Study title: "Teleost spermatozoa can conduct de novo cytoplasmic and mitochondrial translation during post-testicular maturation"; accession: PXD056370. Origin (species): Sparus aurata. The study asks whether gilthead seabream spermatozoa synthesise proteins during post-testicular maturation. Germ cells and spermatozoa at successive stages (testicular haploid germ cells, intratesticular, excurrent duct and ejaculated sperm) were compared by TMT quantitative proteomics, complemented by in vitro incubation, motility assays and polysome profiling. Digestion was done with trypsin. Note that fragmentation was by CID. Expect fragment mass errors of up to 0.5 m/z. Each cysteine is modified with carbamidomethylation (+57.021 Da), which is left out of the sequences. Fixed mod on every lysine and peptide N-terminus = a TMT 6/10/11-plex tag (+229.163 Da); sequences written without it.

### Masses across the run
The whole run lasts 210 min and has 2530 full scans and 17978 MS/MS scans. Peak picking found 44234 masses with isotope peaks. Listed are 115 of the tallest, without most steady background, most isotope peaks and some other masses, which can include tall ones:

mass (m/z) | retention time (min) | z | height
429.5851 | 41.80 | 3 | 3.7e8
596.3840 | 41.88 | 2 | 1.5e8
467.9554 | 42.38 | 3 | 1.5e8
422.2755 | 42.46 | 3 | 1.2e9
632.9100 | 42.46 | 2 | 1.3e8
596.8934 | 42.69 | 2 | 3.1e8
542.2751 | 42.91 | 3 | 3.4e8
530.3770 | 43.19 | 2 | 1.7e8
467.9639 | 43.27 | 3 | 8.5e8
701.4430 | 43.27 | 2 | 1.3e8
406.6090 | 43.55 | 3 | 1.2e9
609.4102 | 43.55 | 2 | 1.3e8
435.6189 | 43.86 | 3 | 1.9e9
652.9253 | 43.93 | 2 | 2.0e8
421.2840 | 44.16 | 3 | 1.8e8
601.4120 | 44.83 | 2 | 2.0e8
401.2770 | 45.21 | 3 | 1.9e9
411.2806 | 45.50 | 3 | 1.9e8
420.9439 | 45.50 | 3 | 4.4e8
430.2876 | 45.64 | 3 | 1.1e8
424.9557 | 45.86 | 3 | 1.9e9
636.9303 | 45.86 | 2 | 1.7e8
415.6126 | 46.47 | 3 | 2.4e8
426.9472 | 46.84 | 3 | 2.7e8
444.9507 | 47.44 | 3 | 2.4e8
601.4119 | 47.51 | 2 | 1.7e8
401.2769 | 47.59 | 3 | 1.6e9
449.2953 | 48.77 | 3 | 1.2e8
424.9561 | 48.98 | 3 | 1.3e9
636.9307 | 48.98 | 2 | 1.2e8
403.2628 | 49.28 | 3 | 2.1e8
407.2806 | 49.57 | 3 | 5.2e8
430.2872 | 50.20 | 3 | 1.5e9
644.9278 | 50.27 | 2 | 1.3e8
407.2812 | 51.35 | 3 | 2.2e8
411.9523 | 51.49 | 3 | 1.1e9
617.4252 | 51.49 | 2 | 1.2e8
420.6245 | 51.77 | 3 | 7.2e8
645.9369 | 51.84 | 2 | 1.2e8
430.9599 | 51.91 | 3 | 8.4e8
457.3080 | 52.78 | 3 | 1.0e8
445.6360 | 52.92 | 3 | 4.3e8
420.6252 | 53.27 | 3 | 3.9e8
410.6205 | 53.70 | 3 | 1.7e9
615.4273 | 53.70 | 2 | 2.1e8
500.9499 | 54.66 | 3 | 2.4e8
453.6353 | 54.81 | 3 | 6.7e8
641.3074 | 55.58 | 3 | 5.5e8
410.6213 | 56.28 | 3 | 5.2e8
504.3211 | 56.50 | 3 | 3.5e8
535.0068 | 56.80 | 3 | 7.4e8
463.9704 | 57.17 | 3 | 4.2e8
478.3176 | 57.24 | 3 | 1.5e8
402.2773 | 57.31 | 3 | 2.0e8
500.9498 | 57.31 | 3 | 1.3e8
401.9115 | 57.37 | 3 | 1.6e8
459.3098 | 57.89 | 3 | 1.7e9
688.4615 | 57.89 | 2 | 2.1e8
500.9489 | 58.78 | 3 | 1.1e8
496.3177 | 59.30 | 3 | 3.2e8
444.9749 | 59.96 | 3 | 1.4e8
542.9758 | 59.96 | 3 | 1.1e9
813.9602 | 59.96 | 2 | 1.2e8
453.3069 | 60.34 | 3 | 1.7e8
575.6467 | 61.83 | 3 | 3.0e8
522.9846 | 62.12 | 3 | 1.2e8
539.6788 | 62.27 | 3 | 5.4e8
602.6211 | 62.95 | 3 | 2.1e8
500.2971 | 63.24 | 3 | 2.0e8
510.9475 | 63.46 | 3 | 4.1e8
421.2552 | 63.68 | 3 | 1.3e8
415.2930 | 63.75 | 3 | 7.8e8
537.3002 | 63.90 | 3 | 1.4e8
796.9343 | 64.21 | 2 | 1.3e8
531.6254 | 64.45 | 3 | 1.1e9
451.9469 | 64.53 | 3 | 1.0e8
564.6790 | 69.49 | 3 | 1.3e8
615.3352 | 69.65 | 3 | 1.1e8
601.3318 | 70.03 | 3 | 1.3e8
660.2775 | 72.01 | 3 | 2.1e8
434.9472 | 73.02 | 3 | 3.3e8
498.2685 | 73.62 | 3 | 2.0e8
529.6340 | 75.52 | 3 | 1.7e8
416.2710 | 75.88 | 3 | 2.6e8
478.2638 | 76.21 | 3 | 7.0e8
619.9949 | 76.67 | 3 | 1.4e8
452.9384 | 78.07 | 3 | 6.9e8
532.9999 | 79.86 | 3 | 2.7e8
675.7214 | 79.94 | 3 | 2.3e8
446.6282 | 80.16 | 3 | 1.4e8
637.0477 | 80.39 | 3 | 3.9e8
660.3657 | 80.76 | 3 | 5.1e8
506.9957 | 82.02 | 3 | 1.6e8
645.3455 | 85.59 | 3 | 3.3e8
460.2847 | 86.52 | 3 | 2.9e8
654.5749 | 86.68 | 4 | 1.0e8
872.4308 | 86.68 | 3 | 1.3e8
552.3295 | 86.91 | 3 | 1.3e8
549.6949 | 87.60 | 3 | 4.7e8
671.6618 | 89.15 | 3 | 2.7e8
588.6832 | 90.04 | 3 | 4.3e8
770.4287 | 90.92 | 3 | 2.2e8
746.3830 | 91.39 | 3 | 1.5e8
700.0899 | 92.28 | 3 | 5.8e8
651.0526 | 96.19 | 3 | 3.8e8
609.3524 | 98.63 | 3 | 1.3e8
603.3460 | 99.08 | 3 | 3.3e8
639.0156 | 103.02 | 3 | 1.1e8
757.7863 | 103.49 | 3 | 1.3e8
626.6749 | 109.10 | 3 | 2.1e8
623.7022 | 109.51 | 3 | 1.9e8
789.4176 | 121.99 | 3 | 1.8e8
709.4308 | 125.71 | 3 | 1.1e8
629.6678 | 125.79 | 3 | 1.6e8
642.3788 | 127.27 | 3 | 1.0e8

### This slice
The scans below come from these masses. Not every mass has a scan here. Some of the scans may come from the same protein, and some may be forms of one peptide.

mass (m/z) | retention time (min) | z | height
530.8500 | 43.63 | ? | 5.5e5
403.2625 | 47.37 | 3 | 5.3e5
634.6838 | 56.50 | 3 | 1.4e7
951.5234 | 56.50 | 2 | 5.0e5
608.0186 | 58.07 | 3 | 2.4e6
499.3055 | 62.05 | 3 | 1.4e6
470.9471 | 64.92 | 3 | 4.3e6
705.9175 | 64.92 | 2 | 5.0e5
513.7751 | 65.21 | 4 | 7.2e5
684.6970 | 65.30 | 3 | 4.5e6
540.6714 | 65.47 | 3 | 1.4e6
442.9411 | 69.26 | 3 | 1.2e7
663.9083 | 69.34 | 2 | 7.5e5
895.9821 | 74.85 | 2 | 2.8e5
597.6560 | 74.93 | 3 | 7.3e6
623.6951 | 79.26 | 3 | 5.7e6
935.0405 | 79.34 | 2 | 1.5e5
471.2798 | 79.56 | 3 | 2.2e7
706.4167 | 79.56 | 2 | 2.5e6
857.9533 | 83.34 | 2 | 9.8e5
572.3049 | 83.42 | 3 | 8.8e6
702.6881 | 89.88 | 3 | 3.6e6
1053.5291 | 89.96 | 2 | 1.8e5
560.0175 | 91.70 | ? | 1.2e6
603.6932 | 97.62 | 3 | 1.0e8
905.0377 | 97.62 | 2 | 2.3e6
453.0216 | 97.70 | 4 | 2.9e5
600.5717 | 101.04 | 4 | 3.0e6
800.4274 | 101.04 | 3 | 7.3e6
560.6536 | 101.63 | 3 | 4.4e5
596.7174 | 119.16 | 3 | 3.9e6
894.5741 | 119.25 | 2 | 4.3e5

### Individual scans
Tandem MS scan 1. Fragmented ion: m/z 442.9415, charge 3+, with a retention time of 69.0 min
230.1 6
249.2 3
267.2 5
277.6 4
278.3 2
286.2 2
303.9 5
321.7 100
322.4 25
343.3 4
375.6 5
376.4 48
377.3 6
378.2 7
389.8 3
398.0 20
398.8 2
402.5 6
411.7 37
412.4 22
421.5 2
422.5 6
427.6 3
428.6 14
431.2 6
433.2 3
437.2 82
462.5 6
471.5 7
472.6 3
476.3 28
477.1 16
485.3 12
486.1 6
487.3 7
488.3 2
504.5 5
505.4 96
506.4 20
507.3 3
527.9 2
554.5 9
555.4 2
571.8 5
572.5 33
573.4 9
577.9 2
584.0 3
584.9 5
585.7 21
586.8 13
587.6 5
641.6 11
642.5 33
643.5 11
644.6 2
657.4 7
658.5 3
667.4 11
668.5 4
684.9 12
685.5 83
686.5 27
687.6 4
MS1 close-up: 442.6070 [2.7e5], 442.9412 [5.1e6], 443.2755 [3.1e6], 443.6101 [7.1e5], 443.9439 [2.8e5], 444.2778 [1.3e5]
Peaks accounted for: 376.4 = y1; 505.4 = y2; 642.5 = y3; 321.7 = y3^2; 471.5 = b2; 572.5 = b3; 685.5 = b4; 411.7 = b5^2; 476.3 = b6^2; 487.3 = y2-18; 554.5 = b3-18; 437.2 = p-18^3; 377.3 = y1 13C; 472.6 = b2 13C; 488.3 = y2-18 13C; 506.4 = y2 13C; 573.4 = b3 13C; 643.5 = y3 13C; 686.5 = b4 13C
Top candidate: LQTLHEK (secure, 99%)

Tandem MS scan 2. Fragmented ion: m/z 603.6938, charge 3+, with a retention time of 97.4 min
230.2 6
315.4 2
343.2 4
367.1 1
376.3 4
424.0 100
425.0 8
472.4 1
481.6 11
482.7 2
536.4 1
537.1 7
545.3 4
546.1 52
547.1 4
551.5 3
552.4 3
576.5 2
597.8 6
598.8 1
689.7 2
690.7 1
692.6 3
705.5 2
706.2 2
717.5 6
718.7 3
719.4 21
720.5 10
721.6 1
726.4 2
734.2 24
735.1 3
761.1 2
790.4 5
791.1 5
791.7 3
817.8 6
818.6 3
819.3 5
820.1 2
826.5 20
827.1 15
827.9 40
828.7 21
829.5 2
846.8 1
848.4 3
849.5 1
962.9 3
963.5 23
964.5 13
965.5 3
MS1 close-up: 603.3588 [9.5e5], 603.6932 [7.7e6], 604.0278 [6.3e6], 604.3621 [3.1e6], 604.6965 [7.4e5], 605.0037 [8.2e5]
Peaks accounted for: 376.3 = y1; 424.0 = y3^2; 481.6 = y4^2; 546.1 = y5^2; 705.5 = y8^2; 734.2 = y9^2; 343.2 = b1; 719.4 = b5; 848.4 = b6; 963.5 = b7; 717.5 = b9^2; 597.8 = p-18^3; 720.5 = b5 13C; 849.5 = b6 13C; 964.5 = b7 13C
Top candidate: IGGFDEDLKK (secure, 99%)

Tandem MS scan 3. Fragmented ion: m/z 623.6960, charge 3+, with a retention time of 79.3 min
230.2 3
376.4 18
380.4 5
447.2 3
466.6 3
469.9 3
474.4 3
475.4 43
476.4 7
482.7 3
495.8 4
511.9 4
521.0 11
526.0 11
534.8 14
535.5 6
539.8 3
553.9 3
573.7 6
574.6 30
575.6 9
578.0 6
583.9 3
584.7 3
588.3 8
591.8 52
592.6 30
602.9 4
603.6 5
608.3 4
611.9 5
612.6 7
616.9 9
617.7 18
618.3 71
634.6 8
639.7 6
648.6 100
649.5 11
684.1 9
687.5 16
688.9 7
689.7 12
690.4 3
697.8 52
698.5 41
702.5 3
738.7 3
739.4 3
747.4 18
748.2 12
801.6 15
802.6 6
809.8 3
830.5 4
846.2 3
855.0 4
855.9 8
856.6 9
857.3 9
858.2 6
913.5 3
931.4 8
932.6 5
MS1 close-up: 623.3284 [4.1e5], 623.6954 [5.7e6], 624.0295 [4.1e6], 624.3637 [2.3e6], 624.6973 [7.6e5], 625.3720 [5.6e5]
Peaks accounted for: 376.4 = y1; 475.4 = y2; 574.6 = y3; 687.5 = y4; 801.6 = y5; 469.9 = y6^2; 702.5 = b4; 830.5 = b5; 931.4 = b6; 534.8 = b7^2; 591.8 = b8^2; 648.6 = b9^2; 697.8 = b10^2; 747.4 = b11^2; 526.0 = b7-18^2; 476.4 = y2 13C; 575.6 = y3 13C; 802.6 = y5 13C; 932.6 = b6 13C
Top candidate: AQLCQTHNLVVK (secure, 99%)

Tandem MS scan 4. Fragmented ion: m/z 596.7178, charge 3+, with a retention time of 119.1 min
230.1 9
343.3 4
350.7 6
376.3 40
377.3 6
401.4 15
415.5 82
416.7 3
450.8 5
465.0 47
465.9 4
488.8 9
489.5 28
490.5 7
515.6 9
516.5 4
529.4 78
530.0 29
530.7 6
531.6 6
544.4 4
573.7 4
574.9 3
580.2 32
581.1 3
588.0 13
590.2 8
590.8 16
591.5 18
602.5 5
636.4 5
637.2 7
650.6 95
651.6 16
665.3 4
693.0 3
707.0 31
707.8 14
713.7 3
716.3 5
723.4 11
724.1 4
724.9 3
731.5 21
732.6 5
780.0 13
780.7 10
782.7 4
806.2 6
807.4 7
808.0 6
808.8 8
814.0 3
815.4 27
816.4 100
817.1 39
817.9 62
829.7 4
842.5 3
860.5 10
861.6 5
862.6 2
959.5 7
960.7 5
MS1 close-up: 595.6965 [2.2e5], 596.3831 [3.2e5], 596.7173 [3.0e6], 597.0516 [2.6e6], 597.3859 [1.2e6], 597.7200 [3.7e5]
Peaks accounted for: 376.3 = y1; 489.5 = y2; 602.5 = y3; 731.5 = y4; 860.5 = y5; 959.5 = y6; 723.4 = y8^2; 343.3 = b1; 829.7 = b3; 415.5 = b3^2; 465.0 = b4^2; 529.4 = b5^2; 650.6 = b7^2; 707.0 = b8^2; 590.8 = p-18^3; 377.3 = y1 13C; 490.5 = y2 13C; 732.6 = y4 13C; 861.6 = y5 13C
Top candidate: LKEVEELIK (secure, 99%)

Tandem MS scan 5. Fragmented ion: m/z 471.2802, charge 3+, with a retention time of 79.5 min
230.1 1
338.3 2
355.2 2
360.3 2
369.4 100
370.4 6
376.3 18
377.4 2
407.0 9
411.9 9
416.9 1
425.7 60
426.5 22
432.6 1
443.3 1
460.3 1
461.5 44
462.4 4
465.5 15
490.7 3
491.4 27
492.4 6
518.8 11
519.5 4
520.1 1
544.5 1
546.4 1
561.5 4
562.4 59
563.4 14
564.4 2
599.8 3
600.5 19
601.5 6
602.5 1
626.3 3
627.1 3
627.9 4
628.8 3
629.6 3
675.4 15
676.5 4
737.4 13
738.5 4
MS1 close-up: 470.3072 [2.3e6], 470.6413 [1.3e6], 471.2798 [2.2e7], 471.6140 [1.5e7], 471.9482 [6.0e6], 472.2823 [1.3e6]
Peaks accounted for: 376.3 = y1; 491.4 = y2; 562.4 = y3; 675.4 = y4; 338.3 = y4^2; 407.0 = y5^2; 600.5 = b4; 737.4 = b5; 369.4 = b5^2; 425.7 = b6^2; 461.5 = b7^2; 518.8 = b8^2 or y7-18^2; 465.5 = p-18^3; 377.4 = y1 13C; 492.4 = y2 13C; 563.4 = y3 13C; 601.5 = b4 13C; 676.5 = y4 13C; 738.5 = b5 13C
Top candidate: AGLEHLADK (secure, 99%)

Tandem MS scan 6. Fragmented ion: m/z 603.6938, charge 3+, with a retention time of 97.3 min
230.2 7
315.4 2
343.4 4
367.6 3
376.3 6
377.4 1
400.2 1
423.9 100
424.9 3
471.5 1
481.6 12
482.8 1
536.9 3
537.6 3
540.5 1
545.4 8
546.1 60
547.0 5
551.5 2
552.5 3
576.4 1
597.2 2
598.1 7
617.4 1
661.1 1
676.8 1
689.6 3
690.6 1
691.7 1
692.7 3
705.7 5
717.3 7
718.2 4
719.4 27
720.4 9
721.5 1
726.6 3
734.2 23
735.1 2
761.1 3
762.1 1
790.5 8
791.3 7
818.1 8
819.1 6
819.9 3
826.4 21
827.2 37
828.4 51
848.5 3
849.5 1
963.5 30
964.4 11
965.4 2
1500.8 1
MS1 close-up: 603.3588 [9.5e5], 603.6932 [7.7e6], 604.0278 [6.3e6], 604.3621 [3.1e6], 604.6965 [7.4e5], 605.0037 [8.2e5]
Same precursor as scan 2 and at about the same time. The peaks in common include that scan's b7, b9^2, y1, y3^2, y4^2, y5^2, y8^2 and y9^2.
Peaks accounted for: 376.3 = y1; 367.6 = y2^2; 423.9 = y3^2; 481.6 = y4^2; 546.1 = y5^2; 705.7 = y8^2; 734.2 = y9^2; 343.4 = b1; 719.4 = b5; 848.5 = b6; 963.5 = b7; 717.3 = b9^2; 536.9 = y5-18^2; 315.4 = a1; 377.4 = y1 13C; 720.4 = b5 13C; 849.5 = b6 13C; 964.4 = b7 13C
Top candidate: IGGFDEDLKK (secure, 99%)

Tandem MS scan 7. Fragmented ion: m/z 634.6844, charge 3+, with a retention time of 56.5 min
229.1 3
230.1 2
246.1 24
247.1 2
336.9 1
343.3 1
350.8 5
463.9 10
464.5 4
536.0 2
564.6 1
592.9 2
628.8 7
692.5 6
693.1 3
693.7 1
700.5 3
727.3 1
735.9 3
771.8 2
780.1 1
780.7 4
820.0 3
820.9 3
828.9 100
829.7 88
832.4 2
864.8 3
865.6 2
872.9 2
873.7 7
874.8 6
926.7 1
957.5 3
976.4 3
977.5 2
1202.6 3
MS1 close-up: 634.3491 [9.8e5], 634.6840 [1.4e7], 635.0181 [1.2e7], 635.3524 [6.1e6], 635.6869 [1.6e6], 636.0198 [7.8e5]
Peaks accounted for: 246.1 = y2; 832.4 = y9; 976.4 = y11; 1202.6 = y13; 700.5 = b2; 926.7 = b4; 463.9 = b4^2; 536.0 = b6^2; 692.5 = b10^2; 735.9 = b11^2; 828.9 = b13^2; 864.8 = b14^2; 229.1 = y2-17; 820.0 = b13-18^2; 977.5 = y11 13C
Top candidate: LKPEGSGGAQSADAR (secure, 99%)

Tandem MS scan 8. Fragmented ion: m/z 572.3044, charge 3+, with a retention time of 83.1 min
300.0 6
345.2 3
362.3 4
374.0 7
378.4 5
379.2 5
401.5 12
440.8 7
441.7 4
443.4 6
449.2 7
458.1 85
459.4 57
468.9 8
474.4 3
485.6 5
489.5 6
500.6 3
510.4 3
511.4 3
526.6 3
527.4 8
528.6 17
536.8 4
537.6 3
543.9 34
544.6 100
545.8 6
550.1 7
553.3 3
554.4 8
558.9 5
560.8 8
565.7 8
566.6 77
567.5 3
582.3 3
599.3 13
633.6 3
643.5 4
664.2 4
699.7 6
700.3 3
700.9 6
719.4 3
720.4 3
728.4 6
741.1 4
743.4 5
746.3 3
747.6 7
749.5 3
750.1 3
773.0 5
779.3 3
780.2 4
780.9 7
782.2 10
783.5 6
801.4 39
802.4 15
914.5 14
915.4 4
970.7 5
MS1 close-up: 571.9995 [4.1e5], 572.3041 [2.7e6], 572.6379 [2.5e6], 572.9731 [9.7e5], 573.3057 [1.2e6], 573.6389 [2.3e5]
Peaks accounted for: 599.3 = y5; 746.3 = y6; 914.5 = y8; 458.1 = y8^2; 536.8 = y10^2; 643.5 = b4; 700.3 = b5; 801.4 = b6; 401.5 = b6^2; 728.4 = y6-18; 783.5 = b6-18; 528.6 = b3 or y10-17^2; 566.6 = p-18^3; 802.4 = b6 13C; 915.4 = y8 13C
Top candidate: QGLDGTPAFSLHSR (probable, 90%)

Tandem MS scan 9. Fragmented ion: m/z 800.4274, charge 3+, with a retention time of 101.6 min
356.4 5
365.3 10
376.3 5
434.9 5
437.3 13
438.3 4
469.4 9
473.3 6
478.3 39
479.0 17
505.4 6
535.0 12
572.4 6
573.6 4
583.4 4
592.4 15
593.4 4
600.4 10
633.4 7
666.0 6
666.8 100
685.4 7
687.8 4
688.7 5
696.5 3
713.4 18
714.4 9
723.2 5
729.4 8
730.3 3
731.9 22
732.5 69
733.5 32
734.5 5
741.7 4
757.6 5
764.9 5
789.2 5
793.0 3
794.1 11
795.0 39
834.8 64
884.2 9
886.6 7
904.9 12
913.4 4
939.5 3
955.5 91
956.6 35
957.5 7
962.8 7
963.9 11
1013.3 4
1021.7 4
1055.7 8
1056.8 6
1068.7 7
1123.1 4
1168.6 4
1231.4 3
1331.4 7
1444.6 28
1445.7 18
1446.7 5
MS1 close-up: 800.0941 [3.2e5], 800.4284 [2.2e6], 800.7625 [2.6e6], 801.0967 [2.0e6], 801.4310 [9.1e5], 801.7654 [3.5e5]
Peaks accounted for: 376.3 = y1; 592.4 = y3; 729.4 = y4; 365.3 = y4^2; 955.5 = y6; 478.3 = y6^2; 1068.7 = y7; 535.0 = y7^2; 757.6 = y11^2; 834.8 = y13^2; 884.2 = y14^2; 1021.7 = y16^2; 633.4 = b3; 732.5 = b4; 886.6 = b6; 1168.6 = b9; 666.8 = b10^2; 904.9 = b14^2; 593.4 = y3 13C; 730.3 = y4 13C; 733.5 = b4 13C; 956.6 = y6 13C
Top candidate: QFQVPGPGQYIPEHSEK (secure, 99%)

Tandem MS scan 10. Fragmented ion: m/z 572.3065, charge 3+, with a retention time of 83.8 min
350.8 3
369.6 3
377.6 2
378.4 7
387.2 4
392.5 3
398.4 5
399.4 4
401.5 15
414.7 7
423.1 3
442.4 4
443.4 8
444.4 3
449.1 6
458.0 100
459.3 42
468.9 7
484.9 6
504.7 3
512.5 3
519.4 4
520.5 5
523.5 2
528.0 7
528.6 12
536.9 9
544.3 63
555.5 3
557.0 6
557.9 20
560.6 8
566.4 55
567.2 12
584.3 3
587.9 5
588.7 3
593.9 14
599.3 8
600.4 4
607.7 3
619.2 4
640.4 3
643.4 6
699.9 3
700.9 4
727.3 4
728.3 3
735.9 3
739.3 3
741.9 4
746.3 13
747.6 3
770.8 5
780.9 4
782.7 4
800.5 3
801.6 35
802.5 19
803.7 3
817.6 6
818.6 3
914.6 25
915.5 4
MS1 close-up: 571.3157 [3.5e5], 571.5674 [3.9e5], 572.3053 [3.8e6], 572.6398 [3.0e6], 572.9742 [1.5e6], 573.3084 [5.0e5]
The same precursor as scan 8. The peaks in common include scan 8's b4, b6, b6^2, y6, y8, y8^2 and y10^2.
Peaks accounted for: 746.3 = y6; 817.6 = y7; 914.6 = y8; 458.0 = y8^2; 536.9 = y10^2; 643.4 = b4; 801.6 = b6; 401.5 = b6^2; 528.6 = b3 or y10-17^2; 566.4 = p-18^3; 802.5 = b6 13C; 818.6 = y7 13C; 915.5 = y8 13C
Top candidate: QGLDGTPAFSLHSR (secure, 99%)

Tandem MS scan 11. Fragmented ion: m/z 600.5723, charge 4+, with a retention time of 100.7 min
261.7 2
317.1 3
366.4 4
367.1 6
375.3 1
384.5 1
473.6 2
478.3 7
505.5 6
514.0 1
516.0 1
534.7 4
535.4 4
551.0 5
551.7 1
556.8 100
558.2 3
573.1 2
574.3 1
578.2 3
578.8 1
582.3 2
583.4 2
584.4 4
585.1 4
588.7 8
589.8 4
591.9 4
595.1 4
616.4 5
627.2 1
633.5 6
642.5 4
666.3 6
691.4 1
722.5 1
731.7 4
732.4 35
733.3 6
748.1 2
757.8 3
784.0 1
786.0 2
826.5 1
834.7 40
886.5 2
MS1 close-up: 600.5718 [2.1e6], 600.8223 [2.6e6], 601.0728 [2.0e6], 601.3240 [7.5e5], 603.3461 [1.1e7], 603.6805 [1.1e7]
The same neutral mass as scan 9, in a different charge state. The peaks in common include that scan's b3, b4, b6 and y13^2.
Peaks accounted for: 834.7 = y13^2; 556.8 = y13^3; 633.5 = b3; 732.4 = b4; 886.5 = b6; 585.1 = b9^2; 733.3 = b4 13C
Top candidate: QFQVPGPGQYIPEHSEK (secure, 99%)

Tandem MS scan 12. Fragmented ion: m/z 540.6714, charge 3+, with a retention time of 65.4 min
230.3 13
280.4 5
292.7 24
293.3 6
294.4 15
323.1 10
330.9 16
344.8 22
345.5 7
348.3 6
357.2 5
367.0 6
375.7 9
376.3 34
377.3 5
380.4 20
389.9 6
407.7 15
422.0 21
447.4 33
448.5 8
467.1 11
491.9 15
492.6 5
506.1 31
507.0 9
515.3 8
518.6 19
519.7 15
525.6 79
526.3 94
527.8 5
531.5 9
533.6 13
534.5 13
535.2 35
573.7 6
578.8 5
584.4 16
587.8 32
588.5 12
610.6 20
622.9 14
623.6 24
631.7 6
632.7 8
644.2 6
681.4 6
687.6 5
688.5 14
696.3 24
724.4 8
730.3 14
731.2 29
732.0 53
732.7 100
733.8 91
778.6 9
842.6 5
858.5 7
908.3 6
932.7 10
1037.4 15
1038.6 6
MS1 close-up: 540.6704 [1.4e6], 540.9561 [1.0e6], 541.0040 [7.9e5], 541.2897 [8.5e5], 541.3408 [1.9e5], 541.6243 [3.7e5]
Peaks accounted for: 376.3 = y1; 610.6 = y3; 681.4 = y4; 778.6 = y5; 389.9 = y5^2; 932.7 = y7; 467.1 = y7^2; 587.8 = b1; 294.4 = b1^2; 688.5 = b2; 344.8 = b2^2; 842.6 = b4; 422.0 = b4^2; 506.1 = b6^2; 622.9 = b8^2; 377.3 = y1 13C
Top candidate: KTPGPAAYK (probable, 95%)

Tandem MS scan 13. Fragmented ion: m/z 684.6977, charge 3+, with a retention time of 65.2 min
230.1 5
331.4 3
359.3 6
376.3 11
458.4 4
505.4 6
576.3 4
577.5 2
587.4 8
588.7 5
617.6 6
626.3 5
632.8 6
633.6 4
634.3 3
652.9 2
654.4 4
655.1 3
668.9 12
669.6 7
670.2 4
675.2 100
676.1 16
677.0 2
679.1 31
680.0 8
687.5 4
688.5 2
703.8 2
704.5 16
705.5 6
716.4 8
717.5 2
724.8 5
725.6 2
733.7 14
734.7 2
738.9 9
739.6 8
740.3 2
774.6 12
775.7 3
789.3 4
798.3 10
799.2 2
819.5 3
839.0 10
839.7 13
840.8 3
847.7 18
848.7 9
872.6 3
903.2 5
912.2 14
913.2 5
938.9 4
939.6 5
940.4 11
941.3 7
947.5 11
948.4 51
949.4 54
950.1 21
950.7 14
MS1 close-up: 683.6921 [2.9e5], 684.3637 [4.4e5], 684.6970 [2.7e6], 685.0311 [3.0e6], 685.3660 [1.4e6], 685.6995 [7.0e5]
Peaks accounted for: 376.3 = y1; 505.4 = y2; 576.3 = y3; 704.5 = y4; 819.5 = y5; 668.9 = y7^2; 733.7 = y8^2; 798.3 = y9^2; 847.7 = y10^2; 458.4 = b2; 587.4 = b3; 716.4 = b4; 675.2 = b7^2; 738.9 = b8^2; 774.6 = b9^2; 331.4 = a1; 679.1 = p-18^3; 577.5 = y3 13C; 705.5 = y4 13C; 717.5 = b4 13C
Top candidate: EVEECKDQAEK (secure, 99%)

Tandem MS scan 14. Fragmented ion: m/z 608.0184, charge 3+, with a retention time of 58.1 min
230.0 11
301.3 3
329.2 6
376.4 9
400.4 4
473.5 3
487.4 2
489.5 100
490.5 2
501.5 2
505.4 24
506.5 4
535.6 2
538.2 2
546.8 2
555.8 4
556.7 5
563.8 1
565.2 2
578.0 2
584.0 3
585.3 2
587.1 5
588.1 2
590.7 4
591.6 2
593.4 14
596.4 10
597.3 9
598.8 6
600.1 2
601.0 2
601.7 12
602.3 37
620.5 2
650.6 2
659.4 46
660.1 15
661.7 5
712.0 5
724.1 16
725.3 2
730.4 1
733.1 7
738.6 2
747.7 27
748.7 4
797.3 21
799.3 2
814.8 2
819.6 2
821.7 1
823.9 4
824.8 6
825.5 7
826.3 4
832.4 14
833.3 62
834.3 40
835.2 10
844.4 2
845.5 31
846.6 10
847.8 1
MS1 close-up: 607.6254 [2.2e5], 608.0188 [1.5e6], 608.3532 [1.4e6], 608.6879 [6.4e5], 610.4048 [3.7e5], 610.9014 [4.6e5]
Peaks accounted for: 376.4 = y1; 505.4 = y2; 620.5 = y3; 489.5 = y4^2; 546.8 = y5^2; 712.0 = y8^2; 747.7 = y9^2; 329.2 = b1; 400.4 = b2; 845.5 = b6; 659.4 = b8^2; 724.1 = b9^2; 301.3 = a1; 473.5 = a3; 506.5 = y2 13C; 846.6 = b6 13C
Top candidate: VATTQDKDEK (secure, 99%)

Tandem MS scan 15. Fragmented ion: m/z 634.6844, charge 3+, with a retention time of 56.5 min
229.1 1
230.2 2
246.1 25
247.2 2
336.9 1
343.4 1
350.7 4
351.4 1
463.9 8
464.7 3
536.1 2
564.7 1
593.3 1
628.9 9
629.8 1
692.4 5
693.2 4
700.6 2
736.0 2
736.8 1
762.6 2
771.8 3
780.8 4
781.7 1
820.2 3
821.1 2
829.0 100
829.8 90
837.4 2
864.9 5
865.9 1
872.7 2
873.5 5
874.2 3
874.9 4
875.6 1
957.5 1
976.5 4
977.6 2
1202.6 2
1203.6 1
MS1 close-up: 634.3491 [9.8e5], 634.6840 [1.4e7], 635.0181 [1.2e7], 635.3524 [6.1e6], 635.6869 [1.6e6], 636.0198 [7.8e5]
Same precursor as scan 7 and at about the same time. Recurring here: scan 7's b4^2, b10^2, b11^2, b13^2, b14^2, y2, y11 and y13.
Peaks accounted for: 246.1 = y2; 976.5 = y11; 1202.6 = y13; 463.9 = b4^2; 692.4 = b10^2; 736.0 = b11^2; 829.0 = b13^2; 864.9 = b14^2; 762.6 = b12-18^2; 820.2 = b13-18^2; 977.6 = y11 13C; 1203.6 = y13 13C
Top candidate: LKPEGSGGAQSADAR (secure, 99%)

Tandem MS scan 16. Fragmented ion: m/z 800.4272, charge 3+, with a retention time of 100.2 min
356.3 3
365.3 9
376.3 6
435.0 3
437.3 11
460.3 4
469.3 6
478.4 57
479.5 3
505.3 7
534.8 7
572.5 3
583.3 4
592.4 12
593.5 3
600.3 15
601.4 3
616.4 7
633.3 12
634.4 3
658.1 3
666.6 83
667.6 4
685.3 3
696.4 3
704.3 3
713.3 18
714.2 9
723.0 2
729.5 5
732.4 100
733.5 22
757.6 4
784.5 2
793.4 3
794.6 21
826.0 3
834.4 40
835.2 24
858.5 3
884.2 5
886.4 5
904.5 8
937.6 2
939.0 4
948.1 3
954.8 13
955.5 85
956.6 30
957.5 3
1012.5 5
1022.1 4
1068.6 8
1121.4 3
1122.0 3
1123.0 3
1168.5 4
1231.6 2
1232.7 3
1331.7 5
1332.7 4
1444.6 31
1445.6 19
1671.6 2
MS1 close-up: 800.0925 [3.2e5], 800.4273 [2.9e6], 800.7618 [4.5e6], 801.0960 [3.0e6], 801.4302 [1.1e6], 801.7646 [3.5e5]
The same neutral mass as scan 11, in a different charge state. Recurring here: that scan's b3, b4, b6 and y13^2.
Peaks accounted for: 376.3 = y1; 592.4 = y3; 729.5 = y4; 365.3 = y4^2; 955.5 = y6; 478.4 = y6^2; 1068.6 = y7; 534.8 = y7^2; 1231.6 = y8; 757.6 = y11^2; 834.4 = y13^2; 884.2 = y14^2; 633.3 = b3; 732.4 = b4; 886.4 = b6; 1331.7 = b10; 666.6 = b10^2; 723.0 = b11^2; 904.5 = b14^2; 937.6 = y6-18; 794.6 = p-18^3; 593.5 = y3 13C; 634.4 = b3 13C; 733.5 = b4 13C; 956.6 = y6 13C; 1332.7 = b10 13C
Top candidate: QFQVPGPGQYIPEHSEK (secure, 99%)

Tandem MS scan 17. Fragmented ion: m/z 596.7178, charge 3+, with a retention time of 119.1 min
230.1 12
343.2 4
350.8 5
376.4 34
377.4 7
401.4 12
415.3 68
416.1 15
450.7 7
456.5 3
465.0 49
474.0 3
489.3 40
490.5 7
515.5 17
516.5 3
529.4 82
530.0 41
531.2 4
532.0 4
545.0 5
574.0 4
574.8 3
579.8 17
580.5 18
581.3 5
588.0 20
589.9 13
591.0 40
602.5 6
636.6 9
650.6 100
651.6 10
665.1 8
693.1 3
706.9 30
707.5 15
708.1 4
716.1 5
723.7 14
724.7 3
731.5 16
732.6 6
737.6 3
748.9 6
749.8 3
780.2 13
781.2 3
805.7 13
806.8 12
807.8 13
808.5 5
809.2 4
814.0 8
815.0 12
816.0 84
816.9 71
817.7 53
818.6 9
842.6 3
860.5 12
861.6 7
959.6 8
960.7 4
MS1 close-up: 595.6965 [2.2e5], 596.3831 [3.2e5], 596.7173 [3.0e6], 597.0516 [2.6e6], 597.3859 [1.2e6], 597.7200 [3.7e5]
Same precursor as scan 4 and at about the same time. The peaks in common include scan 4's b8^2, y1, y2, y3, y4, y5, y6 and y8^2.
Peaks accounted for: 376.4 = y1; 489.3 = y2; 602.5 = y3; 731.5 = y4; 860.5 = y5; 959.6 = y6; 545.0 = y7^2; 723.7 = y8^2; 343.2 = b1; 350.8 = b2^2; 415.3 = b3^2; 465.0 = b4^2; 529.4 = b5^2; 650.6 = b7^2; 706.9 = b8^2; 842.6 = y5-18; 591.0 = p-18^3; 377.4 = y1 13C; 490.5 = y2 13C; 732.6 = y4 13C; 861.6 = y5 13C; 960.7 = y6 13C
Top candidate: LKEVEELIK (secure, 99%)

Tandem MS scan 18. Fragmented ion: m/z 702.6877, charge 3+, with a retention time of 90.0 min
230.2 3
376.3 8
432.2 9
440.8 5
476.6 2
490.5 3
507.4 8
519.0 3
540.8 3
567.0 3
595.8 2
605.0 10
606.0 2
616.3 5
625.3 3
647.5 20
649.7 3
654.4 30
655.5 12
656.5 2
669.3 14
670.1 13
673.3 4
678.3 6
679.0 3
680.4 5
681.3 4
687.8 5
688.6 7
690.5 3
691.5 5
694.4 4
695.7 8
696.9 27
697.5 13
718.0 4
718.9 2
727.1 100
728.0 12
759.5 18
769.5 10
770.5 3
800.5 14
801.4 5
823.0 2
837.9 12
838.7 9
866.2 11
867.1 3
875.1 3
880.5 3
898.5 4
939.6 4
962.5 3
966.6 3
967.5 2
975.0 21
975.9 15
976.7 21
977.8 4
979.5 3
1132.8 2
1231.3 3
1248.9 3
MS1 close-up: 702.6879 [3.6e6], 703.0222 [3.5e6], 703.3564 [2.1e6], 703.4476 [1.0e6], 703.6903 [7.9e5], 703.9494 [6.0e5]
Peaks accounted for: 376.3 = y1; 507.4 = y2; 654.4 = y3; 769.5 = y4; 898.5 = y5; 837.9 = y11^2; 432.2 = b2; 979.5 = b6; 540.8 = b7^2; 669.3 = b9^2; 727.1 = b10^2; 800.5 = b11^2; 866.2 = b12^2; 962.5 = b6-17; 595.8 = b8-18^2; 605.0 = b8^2 or y8-18^2; 696.9 = p-18^3; 655.5 = y3 13C; 770.5 = y4 13C
Top candidate: SDREYVTQEDFMK (secure, 99%)

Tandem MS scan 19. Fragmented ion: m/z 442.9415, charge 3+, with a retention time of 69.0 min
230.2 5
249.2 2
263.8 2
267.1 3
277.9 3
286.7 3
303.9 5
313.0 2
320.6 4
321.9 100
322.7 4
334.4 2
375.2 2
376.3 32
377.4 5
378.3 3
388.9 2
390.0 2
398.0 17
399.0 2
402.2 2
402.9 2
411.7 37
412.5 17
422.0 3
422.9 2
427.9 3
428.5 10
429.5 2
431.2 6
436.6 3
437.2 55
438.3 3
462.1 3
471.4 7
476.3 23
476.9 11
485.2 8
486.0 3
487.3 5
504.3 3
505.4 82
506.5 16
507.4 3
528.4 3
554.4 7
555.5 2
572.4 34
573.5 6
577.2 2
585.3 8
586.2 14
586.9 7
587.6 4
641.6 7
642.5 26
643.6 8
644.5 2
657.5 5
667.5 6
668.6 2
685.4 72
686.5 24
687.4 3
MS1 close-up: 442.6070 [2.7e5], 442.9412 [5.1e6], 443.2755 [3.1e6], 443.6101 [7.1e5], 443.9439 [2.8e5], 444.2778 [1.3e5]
The same precursor as scan 1 and at about the same time. The peaks in common include scan 1's b3, b4, b5^2, b6^2, y1, y2, y3 and y3^2.
Peaks accounted for: 376.3 = y1; 505.4 = y2; 642.5 = y3; 321.9 = y3^2; 471.4 = b2; 572.4 = b3; 685.4 = b4; 411.7 = b5^2; 476.3 = b6^2; 554.4 = b3-18; 437.2 = p-18^3; 377.4 = y1 13C; 506.5 = y2 13C; 555.5 = b3-18 13C; 573.5 = b3 13C; 643.6 = y3 13C; 686.5 = b4 13C
Top candidate: LQTLHEK (secure, 99%)

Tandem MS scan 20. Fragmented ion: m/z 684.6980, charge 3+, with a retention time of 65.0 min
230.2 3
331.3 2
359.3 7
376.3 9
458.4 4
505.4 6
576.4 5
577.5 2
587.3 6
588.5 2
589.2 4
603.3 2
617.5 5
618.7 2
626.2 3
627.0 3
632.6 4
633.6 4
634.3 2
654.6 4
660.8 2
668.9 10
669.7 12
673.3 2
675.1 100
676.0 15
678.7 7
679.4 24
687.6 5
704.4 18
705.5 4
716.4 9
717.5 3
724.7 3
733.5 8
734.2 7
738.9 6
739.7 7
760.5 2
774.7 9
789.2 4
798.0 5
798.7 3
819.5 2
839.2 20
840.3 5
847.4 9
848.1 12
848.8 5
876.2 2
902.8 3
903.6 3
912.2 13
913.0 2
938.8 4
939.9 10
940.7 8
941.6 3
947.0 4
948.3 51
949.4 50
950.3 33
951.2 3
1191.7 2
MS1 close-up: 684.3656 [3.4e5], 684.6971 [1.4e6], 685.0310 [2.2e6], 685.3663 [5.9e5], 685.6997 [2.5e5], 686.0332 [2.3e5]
Same precursor as scan 13 and at about the same time. The peaks in common include scan 13's y2, y3, y4, y5, y7^2, y8^2, y9^2 and y10^2.
Peaks accounted for: 376.3 = y1; 505.4 = y2; 576.4 = y3; 704.4 = y4; 819.5 = y5; 668.9 = y7^2; 733.5 = y8^2; 798.0 = y9^2; 847.4 = y10^2; 458.4 = b2; 587.3 = b3; 716.4 = b4; 617.5 = b6^2; 675.1 = b7^2; 738.9 = b8^2; 774.7 = b9^2; 839.2 = b10^2; 577.5 = y3 13C; 588.5 = b3 13C; 705.5 = y4 13C; 717.5 = b4 13C
Top candidate: EVEECKDQAEK (secure, 99%)

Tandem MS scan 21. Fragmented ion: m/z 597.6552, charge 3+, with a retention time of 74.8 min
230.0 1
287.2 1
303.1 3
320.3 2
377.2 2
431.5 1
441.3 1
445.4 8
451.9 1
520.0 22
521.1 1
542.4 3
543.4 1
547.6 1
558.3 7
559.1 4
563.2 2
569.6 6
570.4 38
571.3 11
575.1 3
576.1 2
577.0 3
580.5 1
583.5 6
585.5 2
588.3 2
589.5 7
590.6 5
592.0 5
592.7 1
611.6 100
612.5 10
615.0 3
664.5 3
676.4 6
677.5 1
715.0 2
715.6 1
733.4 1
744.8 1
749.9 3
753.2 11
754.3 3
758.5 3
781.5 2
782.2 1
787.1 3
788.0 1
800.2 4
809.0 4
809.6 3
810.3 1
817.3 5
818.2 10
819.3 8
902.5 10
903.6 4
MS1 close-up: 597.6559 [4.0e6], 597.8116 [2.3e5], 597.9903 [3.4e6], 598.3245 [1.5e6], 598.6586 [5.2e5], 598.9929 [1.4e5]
Peaks accounted for: 563.2 = y5; 676.4 = y6; 902.5 = y8; 611.6 = y10^2; 753.2 = y13^2; 570.4 = b4; 445.4 = b6^2; 558.3 = b8^2; 615.0 = b9^2; 664.5 = b10^2; 758.5 = b12^2; 809.0 = b13^2; 571.3 = b4 13C; 677.5 = y6 13C; 903.6 = y8 13C
Top candidate: GPGEYRPELVTSTR (secure, 99%)

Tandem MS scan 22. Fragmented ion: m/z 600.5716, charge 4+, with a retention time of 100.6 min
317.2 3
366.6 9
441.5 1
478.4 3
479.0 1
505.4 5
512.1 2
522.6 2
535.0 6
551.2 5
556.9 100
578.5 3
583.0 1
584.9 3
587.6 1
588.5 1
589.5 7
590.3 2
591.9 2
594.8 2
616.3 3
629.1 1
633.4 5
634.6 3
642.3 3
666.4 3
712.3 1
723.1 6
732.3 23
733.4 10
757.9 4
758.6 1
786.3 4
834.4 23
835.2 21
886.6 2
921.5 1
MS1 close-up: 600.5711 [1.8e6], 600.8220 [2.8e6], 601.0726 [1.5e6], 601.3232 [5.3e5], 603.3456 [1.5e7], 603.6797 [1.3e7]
Same neutral mass as scan 16, at another charge and at about the same time. Recurring here: that scan's b3, b4, b10^2, b11^2, y6^2, y7^2 and y13^2.
Peaks accounted for: 478.4 = y6^2; 535.0 = y7^2; 786.3 = y12^2; 834.4 = y13^2; 556.9 = y13^3; 633.4 = b3; 732.3 = b4; 366.6 = b4^2; 584.9 = b9^2; 666.4 = b10^2; 723.1 = b11^2; 733.4 = b4 13C
Top candidate: QFQVPGPGQYIPEHSEK (secure, 99%)

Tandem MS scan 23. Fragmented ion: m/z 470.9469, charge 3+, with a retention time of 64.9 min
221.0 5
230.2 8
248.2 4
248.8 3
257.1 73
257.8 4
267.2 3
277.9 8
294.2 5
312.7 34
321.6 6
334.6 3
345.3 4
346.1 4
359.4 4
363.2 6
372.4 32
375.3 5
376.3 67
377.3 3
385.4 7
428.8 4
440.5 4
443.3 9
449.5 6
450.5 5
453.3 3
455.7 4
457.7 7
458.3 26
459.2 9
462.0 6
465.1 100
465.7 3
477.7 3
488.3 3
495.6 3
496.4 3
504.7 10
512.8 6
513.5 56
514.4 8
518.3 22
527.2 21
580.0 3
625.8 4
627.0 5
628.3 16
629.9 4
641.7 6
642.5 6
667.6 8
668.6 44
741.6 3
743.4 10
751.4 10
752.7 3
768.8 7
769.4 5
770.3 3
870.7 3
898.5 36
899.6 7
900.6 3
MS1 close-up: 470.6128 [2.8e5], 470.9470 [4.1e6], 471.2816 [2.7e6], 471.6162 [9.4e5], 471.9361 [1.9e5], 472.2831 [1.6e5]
Peaks accounted for: 376.3 = y1; 513.5 = y2; 257.1 = y2^2; 642.5 = y3; 743.4 = y4; 372.4 = y4^2; 428.8 = y5^2; 458.3 = b2; 668.6 = b4; 769.4 = b5; 898.5 = b6; 518.3 = b7^2; 751.4 = b5-18; 527.2 = y7^2 or a3; 465.1 = p-18^3; 377.3 = y1 13C; 459.2 = b2 13C; 514.4 = y2 13C; 770.3 = b5 13C; 899.6 = b6 13C
Top candidate: EVPITEHK (secure, 99%)

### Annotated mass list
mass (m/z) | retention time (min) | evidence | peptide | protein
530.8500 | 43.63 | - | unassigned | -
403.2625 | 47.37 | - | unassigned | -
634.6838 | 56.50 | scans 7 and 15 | LKPEGSGGAQSADAR | odad3
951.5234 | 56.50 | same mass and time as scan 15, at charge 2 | LKPEGSGGAQSADAR | odad3
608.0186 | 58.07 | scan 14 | VATTQDKDEK | atp1a3a
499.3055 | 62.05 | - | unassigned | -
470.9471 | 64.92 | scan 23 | EVPITEHK | atp1a3a
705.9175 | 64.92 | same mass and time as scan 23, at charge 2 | EVPITEHK | atp1a3a
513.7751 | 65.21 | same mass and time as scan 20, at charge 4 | EVEECKDQAEK | odad3
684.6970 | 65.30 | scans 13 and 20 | EVEECKDQAEK | odad3
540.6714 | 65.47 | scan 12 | KTPGPAAYK | cimap1b
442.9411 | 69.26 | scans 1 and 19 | LQTLHEK | odad3
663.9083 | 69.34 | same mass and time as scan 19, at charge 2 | LQTLHEK | odad3
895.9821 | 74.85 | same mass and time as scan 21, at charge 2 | GPGEYRPELVTSTR | cimap1b
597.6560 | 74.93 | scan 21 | GPGEYRPELVTSTR | cimap1b
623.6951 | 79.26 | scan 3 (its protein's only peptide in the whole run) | AQLCQTHNLVVK | KIF9 (rests on one peptide)
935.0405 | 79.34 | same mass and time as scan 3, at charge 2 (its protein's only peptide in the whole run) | AQLCQTHNLVVK | KIF9 (rests on one peptide)
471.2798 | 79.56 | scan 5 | AGLEHLADK | odad3
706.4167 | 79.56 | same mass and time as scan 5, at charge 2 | AGLEHLADK | odad3
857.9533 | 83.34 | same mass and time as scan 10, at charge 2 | QGLDGTPAFSLHSR | cimap1b
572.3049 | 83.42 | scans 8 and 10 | QGLDGTPAFSLHSR | cimap1b
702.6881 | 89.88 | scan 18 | SDREYVTQEDFMK | PSMC6
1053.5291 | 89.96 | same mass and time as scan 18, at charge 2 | SDREYVTQEDFMK | PSMC6
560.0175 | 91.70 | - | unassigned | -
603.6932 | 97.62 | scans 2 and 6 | IGGFDEDLKK | cimap1b
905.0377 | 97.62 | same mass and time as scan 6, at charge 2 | IGGFDEDLKK | cimap1b
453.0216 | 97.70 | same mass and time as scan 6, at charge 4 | IGGFDEDLKK | cimap1b
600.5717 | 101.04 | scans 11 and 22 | QFQVPGPGQYIPEHSEK | cimap1b
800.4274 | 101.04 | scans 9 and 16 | QFQVPGPGQYIPEHSEK | cimap1b
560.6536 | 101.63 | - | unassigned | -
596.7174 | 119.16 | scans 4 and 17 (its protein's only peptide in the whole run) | LKEVEELIK | PSMA4 (rests on one peptide)
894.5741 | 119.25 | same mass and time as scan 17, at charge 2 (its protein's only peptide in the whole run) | LKEVEELIK | PSMA4 (rests on one peptide)

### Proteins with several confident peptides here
- Scans 1, 5, 7, 13, 15, 19 and 20: 4 peptides of Outer dynein arm docking complex subunit 3 (odad3, A0A671XJX7). These scans cover residues 122-136, 248-258, 404-412 and 445-451 of its 538 residues.
- Scans 2, 6, 8, 9, 10, 11, 12, 16, 21 and 22: 5 peptides of Tripartite motif containing 35-30 (cimap1b, A0A671YE86). These scans cover residues 80-93, 99-115, 171-188 and 219-232 of its 257 residues.
- Scans 14 and 23: 2 peptides of Sodium/potassium-transporting ATPase subunit alpha (atp1a3a, A0A671TJJ6). These scans cover residues 40-49 and 66-73 of its 1060 residues.